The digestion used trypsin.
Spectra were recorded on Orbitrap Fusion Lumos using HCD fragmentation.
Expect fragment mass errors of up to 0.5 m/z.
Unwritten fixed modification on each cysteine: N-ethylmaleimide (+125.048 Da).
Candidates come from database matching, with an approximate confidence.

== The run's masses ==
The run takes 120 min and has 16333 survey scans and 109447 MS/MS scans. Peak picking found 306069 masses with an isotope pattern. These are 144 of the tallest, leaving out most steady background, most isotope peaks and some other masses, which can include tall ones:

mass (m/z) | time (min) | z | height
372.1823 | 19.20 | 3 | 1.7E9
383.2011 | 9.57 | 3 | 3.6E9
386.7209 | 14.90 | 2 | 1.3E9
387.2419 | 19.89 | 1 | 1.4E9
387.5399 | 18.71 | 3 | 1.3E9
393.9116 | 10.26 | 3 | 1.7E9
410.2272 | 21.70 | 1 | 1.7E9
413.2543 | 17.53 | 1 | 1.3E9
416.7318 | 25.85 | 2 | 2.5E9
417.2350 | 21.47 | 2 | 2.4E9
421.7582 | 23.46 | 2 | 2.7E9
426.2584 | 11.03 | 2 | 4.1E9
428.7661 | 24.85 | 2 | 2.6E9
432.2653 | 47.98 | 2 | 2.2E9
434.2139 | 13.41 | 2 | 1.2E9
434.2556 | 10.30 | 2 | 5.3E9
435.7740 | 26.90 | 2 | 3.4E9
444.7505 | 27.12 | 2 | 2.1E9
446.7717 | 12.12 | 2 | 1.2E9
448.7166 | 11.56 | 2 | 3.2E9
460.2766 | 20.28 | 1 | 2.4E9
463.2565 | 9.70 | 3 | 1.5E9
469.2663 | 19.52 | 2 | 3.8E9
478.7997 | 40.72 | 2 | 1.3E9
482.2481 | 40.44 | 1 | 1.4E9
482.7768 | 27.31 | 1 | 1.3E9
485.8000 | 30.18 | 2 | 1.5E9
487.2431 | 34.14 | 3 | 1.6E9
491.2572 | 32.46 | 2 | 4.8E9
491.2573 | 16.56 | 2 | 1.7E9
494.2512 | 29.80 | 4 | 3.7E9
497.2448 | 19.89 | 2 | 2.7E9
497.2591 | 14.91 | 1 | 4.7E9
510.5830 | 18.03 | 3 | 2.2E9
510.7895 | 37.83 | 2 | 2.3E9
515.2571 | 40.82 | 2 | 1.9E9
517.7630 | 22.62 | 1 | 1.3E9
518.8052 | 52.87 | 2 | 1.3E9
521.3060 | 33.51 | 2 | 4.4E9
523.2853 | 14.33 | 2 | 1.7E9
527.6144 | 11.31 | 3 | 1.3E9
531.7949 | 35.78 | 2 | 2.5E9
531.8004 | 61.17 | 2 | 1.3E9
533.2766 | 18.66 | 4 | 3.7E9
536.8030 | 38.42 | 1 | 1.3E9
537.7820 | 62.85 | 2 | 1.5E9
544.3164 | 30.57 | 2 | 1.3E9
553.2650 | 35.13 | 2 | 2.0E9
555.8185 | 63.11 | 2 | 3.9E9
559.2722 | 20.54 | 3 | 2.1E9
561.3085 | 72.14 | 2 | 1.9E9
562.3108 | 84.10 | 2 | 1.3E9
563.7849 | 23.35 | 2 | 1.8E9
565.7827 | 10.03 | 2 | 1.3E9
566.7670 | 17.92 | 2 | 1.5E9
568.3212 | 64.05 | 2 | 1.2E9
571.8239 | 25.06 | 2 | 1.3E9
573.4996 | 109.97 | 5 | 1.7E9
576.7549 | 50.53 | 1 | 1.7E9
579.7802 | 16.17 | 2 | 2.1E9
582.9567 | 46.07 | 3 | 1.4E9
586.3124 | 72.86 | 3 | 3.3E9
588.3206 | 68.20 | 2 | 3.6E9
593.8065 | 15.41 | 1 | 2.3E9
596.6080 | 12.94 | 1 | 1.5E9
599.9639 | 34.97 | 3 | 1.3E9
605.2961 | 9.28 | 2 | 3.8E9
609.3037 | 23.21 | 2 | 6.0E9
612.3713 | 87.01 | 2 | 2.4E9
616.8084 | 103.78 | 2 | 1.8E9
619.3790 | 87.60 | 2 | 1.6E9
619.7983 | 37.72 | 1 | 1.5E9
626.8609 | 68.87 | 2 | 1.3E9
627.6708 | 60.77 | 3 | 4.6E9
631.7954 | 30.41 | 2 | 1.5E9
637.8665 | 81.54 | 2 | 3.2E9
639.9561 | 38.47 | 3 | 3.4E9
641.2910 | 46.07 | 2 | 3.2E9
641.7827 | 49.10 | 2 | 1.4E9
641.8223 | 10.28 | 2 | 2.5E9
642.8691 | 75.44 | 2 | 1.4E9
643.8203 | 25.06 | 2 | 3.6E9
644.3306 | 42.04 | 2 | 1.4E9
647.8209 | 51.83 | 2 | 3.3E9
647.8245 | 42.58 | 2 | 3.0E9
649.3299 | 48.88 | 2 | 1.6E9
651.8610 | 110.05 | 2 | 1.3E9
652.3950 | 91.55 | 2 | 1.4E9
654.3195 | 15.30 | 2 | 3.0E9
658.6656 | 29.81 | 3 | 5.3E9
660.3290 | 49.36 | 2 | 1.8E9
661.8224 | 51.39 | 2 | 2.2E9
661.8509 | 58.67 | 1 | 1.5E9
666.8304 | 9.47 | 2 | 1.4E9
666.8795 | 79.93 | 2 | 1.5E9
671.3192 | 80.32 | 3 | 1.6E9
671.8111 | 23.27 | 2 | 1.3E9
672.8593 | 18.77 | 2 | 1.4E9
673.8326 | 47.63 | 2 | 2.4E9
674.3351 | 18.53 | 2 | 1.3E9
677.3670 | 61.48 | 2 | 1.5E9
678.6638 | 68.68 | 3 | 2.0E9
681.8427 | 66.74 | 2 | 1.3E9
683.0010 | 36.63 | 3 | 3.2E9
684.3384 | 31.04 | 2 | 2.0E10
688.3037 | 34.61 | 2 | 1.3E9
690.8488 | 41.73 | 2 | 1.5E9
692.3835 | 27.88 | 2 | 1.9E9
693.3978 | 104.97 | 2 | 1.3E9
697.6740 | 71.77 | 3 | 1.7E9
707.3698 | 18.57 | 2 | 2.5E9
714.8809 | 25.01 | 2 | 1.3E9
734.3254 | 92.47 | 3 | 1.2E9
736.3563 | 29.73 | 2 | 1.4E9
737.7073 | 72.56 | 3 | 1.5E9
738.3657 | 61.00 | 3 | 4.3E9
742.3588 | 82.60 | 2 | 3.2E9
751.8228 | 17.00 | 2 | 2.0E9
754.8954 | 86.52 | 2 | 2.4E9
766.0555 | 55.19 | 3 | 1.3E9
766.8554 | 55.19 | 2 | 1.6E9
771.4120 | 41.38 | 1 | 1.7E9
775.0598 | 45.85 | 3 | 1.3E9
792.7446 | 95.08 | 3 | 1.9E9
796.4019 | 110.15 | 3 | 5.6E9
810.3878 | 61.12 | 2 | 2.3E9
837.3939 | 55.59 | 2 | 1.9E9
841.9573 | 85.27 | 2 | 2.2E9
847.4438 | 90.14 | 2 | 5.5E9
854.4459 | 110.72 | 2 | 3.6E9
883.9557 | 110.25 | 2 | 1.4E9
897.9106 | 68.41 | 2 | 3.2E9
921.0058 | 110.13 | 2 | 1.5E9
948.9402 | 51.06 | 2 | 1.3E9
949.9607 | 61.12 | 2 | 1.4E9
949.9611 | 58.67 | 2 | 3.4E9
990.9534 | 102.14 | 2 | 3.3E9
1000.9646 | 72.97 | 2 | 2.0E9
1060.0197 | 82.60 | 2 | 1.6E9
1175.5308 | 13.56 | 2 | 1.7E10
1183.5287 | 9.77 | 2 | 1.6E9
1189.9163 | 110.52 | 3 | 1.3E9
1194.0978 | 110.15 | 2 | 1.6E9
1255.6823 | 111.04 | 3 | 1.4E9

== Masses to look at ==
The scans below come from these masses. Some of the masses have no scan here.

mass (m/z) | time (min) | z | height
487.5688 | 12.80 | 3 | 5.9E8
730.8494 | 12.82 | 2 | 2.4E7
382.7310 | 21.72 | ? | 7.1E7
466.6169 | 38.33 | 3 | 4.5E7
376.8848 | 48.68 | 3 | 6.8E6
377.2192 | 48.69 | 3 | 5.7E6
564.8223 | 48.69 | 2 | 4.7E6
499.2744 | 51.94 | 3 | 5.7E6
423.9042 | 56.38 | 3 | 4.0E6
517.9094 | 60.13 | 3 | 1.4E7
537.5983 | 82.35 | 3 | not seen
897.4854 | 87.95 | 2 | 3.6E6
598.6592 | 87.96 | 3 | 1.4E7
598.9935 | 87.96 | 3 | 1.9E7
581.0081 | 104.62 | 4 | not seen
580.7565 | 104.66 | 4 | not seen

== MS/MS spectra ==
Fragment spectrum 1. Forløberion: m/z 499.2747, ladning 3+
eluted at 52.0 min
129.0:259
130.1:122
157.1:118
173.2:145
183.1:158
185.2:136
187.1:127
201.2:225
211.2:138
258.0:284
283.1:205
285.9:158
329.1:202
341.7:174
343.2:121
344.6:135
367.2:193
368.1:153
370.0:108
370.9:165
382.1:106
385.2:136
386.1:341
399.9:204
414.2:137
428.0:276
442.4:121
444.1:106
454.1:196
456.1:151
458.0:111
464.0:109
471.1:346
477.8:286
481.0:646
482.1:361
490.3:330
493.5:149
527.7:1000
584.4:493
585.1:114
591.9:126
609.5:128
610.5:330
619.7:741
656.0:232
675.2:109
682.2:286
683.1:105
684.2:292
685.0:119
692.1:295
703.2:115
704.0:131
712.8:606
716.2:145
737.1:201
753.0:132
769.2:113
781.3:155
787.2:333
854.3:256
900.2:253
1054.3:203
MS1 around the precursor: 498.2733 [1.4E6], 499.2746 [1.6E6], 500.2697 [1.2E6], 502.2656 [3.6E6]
Peaks accounted for: 129.0: b2 or y1-H2O; 258.0: b3; 329.1: b4; 341.7: y6++; 343.2: y3-H2O; 370.0: y7++ or b8-H2O++; 428.0: y8++; 493.5: p-H2O+++; 527.7: y10++; 584.4: y11++; 619.7: y12++; 675.2: b14++ or y13-H2O++; 682.2: y6; 683.1: y6 isotope; 684.2: y13++; 712.8: y14++; 854.3: y8; 1054.3: y10
Top candidate: AGEAITVDGHAITLK
Assignment confidence: very likely, 95%

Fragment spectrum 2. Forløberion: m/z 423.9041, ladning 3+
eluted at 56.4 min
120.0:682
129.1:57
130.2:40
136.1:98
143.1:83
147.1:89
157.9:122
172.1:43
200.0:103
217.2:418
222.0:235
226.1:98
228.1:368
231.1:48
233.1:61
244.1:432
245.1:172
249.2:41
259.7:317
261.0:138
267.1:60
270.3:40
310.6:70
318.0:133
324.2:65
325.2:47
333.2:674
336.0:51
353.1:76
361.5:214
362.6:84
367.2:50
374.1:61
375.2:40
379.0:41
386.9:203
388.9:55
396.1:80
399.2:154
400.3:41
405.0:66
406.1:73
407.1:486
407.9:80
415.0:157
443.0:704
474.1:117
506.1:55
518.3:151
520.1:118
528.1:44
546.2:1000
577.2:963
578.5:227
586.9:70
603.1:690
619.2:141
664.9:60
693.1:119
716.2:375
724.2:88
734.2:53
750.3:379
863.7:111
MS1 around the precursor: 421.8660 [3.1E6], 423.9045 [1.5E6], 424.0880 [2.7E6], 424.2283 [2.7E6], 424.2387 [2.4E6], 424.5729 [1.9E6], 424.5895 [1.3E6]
Peaks accounted for: 120.0: F immonium; 129.1: y1-H2O; 136.1: Y immonium; 147.1: y1; 200.0: b3++; 226.1: y2-H2O; 244.1: y2; 270.3: b2; 399.2: b3; 400.3: b3 isotope; 407.1: y3; 407.9: y3 isotope; 520.1: y4; 528.1: b4-H2O; 546.2: b4; 577.2: y5; 724.2: y6; 750.3: b6
Top candidate: IREFFGLYPK
Assignment confidence: near certain, 99%

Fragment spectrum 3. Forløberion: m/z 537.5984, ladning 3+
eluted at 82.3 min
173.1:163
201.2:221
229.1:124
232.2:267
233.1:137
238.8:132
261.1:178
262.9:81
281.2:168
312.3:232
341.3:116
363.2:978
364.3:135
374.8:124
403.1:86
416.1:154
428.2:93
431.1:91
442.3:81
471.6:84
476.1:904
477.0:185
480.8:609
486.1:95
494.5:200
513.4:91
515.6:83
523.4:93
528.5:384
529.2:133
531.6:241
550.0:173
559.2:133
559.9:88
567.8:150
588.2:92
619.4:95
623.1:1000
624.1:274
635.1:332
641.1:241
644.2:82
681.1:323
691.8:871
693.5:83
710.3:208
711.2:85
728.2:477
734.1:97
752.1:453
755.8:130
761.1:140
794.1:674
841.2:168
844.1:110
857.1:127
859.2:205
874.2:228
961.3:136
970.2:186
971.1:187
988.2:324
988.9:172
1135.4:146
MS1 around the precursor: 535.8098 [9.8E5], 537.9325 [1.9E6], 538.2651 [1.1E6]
Peaks accounted for: no ion series assigned
Top candidate: unknown

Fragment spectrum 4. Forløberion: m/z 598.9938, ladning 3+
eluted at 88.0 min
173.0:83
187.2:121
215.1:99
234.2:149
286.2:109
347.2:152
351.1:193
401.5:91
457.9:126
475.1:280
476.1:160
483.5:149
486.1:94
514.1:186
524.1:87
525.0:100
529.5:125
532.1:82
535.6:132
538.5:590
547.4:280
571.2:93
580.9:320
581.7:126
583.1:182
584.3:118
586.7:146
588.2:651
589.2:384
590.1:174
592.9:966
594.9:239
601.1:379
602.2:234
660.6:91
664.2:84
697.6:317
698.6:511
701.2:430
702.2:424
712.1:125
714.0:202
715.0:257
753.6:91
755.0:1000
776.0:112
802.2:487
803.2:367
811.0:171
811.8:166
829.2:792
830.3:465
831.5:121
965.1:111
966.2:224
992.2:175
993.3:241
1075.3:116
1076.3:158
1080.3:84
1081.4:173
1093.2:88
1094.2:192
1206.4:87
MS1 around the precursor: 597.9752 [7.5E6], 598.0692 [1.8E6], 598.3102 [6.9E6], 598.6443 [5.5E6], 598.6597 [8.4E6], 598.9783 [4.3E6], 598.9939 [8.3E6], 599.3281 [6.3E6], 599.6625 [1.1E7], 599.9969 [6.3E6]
Peaks accounted for: 351.1: y6++; 401.5: y7++; 475.1: y4; 486.1: a4; 514.1: b4; 547.4: b9++; 571.2: y5-NH3; 583.1: b5-H2O; 588.2: y5; 601.1: b5; 660.6: b11++; 701.2: y6; 802.2: y7; 829.2: b7; 830.3: b7 isotope; 992.2: b8; 1075.3: b9-H2O; 1080.3: y9; 1206.4: b10
Top candidate: RDLESLDYTIIQLSK picked at isotope +1
Assignment confidence: near certain, 99%

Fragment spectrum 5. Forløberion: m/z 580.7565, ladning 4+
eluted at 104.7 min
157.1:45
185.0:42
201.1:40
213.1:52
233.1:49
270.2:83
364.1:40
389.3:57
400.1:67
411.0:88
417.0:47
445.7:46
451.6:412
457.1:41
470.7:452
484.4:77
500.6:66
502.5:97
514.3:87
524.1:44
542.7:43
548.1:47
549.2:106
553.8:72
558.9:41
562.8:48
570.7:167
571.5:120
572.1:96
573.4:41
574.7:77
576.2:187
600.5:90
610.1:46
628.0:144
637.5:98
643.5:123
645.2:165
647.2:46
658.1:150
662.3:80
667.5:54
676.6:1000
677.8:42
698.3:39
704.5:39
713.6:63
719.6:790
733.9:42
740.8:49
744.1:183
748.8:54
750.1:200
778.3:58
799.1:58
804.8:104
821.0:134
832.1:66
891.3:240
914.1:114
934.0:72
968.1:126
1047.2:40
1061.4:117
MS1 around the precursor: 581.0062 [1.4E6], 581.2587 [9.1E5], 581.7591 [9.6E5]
Peaks accounted for: 364.1: a2; 400.1: y6++; 411.0: b5++; 451.6: y11+++; 514.3: y8++; 570.7: y9++; 576.2: p-H2O++++; 600.5: y14+++; 628.0: y10++; 643.5: y15+++ or b15-H2O+++; 645.2: y5-NH3; 647.2: b9++; 658.1: b4; 662.3: y5; 676.6: y11++; 719.6: y16+++; 750.1: y12++; 799.1: y6; 821.0: b5 or b12-H2O++; 891.3: y14-H2O++; 914.1: y7; 968.1: b6; 1047.2: b7-H2O
Top candidate: YCEHYFPDLLDHLSSCK
Assignment confidence: near certain, 99%

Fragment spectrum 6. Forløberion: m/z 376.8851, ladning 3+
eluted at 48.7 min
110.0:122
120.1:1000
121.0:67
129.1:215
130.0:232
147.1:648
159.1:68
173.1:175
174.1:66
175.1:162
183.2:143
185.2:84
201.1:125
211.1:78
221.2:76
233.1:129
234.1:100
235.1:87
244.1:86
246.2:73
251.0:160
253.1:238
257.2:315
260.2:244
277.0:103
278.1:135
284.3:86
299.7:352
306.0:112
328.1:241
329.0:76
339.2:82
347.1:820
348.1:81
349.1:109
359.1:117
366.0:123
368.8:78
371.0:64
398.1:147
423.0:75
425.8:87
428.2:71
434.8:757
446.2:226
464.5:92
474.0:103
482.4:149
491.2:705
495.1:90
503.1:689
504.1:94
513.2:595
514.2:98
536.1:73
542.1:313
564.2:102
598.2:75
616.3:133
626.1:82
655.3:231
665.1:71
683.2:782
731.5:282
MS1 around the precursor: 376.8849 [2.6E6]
Peaks accounted for: 110.0: H immonium; 120.1: F immonium; 129.1: y1-H2O; 130.0: y1-NH3; 147.1: y1; 233.1: a2; 257.2: b4++; 260.2: y2; 347.1: y3; 366.0: y7++; 371.0: p-H2O+++; 398.1: b3; 428.2: y4-H2O; 434.8: y8++; 446.2: y4; 491.2: y9++; 495.1: b4-H2O; 503.1: y5; 504.1: y5 isotope; 513.2: b4; 514.2: b4 isotope; 616.3: y6; 626.1: b5; 683.2: b6; 731.5: y7
Top candidate: FLHDLGVSIK
Assignment confidence: near certain, 99%

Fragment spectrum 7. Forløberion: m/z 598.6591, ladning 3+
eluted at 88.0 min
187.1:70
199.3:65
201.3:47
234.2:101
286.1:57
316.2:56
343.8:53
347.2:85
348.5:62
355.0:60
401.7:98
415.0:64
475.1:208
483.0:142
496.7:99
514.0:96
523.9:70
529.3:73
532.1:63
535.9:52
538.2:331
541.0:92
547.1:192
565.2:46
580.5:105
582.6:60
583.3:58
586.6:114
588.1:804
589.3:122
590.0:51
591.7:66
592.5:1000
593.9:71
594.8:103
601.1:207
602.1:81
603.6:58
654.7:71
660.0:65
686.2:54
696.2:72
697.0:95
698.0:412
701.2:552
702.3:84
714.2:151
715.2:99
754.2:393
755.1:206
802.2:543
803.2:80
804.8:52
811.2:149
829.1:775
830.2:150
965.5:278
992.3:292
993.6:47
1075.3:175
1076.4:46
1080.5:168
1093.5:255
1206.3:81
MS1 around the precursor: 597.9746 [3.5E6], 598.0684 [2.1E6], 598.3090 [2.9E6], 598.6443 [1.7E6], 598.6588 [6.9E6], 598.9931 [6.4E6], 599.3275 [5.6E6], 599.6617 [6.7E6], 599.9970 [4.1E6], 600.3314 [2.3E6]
Peaks accounted for: 234.2: y2; 347.2: y3; 401.7: y7++; 415.0: b7++; 475.1: y4; 483.0: y8++; 496.7: b8++; 514.0: b4; 538.2: b9-H2O++; 541.0: y9++; 547.1: b9++; 588.1: y5; 589.3: y5 isotope; 592.5: p-H2O+++; 594.8: b10-H2O++; 601.1: b5; 602.1: b5 isotope; 603.6: b10++; 660.0: b11++; 686.2: a6; 701.2: y6; 702.3: y6 isotope; 714.2: b6; 802.2: y7; 803.2: y7 isotope; 829.1: b7; 830.2: b7 isotope; 965.5: y8; 992.3: b8; 1075.3: b9-H2O; 1076.4: b9-H2O isotope; 1080.5: y9; 1093.5: b9; 1206.3: b10
Top candidate: RDLESLDYTIIQLSK
Assignment confidence: near certain, 99%

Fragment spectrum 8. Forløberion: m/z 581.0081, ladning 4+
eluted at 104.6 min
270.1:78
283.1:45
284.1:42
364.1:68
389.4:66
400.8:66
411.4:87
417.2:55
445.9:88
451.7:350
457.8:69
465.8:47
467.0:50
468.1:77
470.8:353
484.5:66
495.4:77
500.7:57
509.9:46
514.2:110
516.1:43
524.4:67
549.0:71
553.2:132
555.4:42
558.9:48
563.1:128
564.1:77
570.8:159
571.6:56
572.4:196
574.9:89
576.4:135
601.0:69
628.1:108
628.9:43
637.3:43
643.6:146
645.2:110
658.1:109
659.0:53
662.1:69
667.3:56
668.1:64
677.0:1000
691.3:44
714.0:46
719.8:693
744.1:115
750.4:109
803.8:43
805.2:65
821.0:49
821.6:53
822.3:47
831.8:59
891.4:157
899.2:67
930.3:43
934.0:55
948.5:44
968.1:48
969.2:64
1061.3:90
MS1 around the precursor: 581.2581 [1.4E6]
Peaks accounted for: 364.1: a2; 411.4: b5++; 451.7: y11+++; 514.2: y8++; 570.8: y9++; 576.4: p-H2O++++; 628.1: y10++; 643.6: y15+++ or b15-H2O+++; 645.2: y5-NH3; 658.1: b4; 659.0: b4 isotope; 677.0: y11++; 719.8: y16+++; 750.4: y12++; 891.4: y14-H2O++
Top candidate: YCEHYFPDLLDHLSSCK picked at isotope +1
Assignment confidence: near certain, 99%

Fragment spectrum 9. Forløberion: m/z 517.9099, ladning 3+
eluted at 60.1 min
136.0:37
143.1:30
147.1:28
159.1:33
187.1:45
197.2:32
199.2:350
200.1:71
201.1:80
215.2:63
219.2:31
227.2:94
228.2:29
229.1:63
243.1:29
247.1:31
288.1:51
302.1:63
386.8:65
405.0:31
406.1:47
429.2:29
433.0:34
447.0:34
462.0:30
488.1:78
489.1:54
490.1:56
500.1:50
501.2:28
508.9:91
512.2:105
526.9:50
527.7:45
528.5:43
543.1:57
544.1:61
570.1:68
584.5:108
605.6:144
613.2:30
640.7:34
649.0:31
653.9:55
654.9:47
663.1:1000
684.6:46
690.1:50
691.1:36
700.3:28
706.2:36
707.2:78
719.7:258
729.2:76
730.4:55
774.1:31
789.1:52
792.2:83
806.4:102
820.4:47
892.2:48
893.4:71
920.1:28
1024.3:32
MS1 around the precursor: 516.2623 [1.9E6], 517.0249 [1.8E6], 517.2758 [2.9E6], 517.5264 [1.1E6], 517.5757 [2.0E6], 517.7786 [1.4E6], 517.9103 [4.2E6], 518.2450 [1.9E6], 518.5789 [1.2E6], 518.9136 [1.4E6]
Peaks accounted for: 136.0: Y immonium; 147.1: y1; 159.1: W immonium; 199.2: a2; 227.2: b2; 406.1: y3; 512.2: y7++; 543.1: y4; 605.6: y9++; 663.1: y10++; 719.7: y11++; 729.2: y5; 892.2: y6
Top candidate: LIDADMYWHMQK picked at isotope +1
Assignment confidence: near certain, 99%

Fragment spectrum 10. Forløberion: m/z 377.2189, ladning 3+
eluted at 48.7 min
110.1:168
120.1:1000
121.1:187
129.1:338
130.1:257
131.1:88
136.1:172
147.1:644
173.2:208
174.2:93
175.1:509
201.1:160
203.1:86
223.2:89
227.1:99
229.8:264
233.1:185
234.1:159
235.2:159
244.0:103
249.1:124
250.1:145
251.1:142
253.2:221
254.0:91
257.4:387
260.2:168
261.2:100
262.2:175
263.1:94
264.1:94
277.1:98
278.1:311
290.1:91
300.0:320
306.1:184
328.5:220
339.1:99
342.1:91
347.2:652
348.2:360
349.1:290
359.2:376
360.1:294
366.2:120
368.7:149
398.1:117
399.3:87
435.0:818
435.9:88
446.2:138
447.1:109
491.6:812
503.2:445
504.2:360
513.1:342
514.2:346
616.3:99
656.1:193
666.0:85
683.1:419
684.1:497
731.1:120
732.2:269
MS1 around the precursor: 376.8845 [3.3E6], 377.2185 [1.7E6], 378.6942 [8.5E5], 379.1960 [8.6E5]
Peaks accounted for: 110.1: H immonium; 120.1: F immonium; 147.1: y1; 233.1: a2; 260.2: y2; 342.1: b6++; 347.2: y3; 366.2: y7++; 398.1: b3; 435.0: b8++ or y8++; 446.2: y4; 491.6: b9++ or y9++; 503.2: y5; 513.1: b4; 616.3: y6; 683.1: b6
Top candidate: FLHDLGVSIK picked at isotope +1
Assignment confidence: near certain, 99%

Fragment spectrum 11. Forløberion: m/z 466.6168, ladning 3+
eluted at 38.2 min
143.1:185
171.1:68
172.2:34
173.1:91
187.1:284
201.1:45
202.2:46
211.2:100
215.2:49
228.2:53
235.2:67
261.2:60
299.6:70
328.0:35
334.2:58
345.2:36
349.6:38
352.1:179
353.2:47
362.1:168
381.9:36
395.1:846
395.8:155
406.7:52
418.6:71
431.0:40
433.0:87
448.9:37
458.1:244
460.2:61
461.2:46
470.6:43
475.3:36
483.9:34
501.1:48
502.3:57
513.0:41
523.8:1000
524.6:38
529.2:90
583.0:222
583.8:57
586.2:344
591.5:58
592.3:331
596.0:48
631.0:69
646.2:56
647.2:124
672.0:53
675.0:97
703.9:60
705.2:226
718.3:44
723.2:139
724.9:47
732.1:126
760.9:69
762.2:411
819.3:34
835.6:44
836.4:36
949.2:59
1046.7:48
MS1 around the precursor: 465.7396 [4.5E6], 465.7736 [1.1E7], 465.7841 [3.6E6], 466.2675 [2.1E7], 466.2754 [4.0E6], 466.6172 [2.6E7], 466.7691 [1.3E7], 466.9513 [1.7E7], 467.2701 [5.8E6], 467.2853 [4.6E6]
Peaks accounted for: 173.1: y3++; 187.1: a2; 328.0: y3-NH3; 345.2: y3; 352.1: b3; 353.2: b3 isotope; 362.1: y7++; 395.1: y11+++; 406.7: b7++; 418.6: y8++; 433.0: y12+++; 458.1: y4; 475.3: y9++; 523.8: y10++; 529.2: y5; 586.2: y6; 592.3: y11++; 675.0: b6; 723.2: y7; 836.4: y8; 1046.7: y10
Top candidate: TLHPLIHGALLGR
Assignment confidence: near certain, 99%

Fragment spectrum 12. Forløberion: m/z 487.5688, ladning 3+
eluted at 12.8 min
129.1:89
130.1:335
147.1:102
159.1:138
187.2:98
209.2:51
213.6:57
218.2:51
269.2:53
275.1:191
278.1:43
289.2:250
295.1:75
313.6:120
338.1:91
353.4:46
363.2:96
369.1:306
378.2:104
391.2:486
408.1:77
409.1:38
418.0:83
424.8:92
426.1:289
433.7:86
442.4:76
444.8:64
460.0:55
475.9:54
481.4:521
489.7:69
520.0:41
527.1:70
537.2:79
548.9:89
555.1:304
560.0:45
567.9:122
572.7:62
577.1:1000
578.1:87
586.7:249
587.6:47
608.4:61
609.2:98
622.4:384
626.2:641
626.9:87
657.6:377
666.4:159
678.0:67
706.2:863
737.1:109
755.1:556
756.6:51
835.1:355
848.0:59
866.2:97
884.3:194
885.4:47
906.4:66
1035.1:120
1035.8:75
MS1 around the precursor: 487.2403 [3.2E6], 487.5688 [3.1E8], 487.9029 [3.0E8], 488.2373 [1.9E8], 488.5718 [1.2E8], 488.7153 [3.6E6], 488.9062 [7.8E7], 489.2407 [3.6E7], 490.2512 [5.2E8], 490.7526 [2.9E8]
Peaks accounted for: 129.1: a1 or y1-H2O; 147.1: y1; 159.1: W immonium; 213.6: y4++; 218.2: y2; 278.1: y5++; 289.2: y3 or b4++; 313.6: y6++; 353.4: b5++; 363.2: a3; 378.2: y7++; 391.2: b3; 408.1: y4-H2O; 418.0: b6++; 426.1: y4; 433.7: y8-H2O++; 444.8: b7-H2O++; 481.4: p-H2O+++; 537.2: y5-H2O; 555.1: y5; 577.1: b4; 578.1: b4 isotope; 586.7: b9++; 609.2: y6-NH3; 622.4: b10++; 626.2: y6; 657.6: b11++; 706.2: b5; 755.1: y7; 835.1: b6; 866.2: y8-H2O; 884.3: y8; 885.4: y8 isotope; 906.4: b7; 1035.1: b8
Top candidate: RYAWEEAEHAAK
Assignment confidence: near certain, 99%

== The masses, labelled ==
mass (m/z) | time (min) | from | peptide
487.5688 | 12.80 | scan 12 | RYAWEEAEHAAK
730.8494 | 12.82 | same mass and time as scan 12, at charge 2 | RYAWEEAEHAAK
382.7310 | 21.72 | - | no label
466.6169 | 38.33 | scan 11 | TLHPLIHGALLGR
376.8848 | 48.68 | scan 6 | FLHDLGVSIK
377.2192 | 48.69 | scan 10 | FLHDLGVSIK picked at isotope +1
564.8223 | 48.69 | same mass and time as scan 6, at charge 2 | FLHDLGVSIK
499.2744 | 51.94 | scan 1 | AGEAITVDGHAITLK
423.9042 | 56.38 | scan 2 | IREFFGLYPK
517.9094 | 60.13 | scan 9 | LIDADMYWHMQK picked at isotope +1
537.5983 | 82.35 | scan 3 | no label
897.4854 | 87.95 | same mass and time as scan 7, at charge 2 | RDLESLDYTIIQLSK
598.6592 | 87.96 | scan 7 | RDLESLDYTIIQLSK
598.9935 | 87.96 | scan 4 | RDLESLDYTIIQLSK picked at isotope +1
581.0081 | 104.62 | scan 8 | YCEHYFPDLLDHLSSCK picked at isotope +1
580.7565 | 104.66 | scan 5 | YCEHYFPDLLDHLSSCK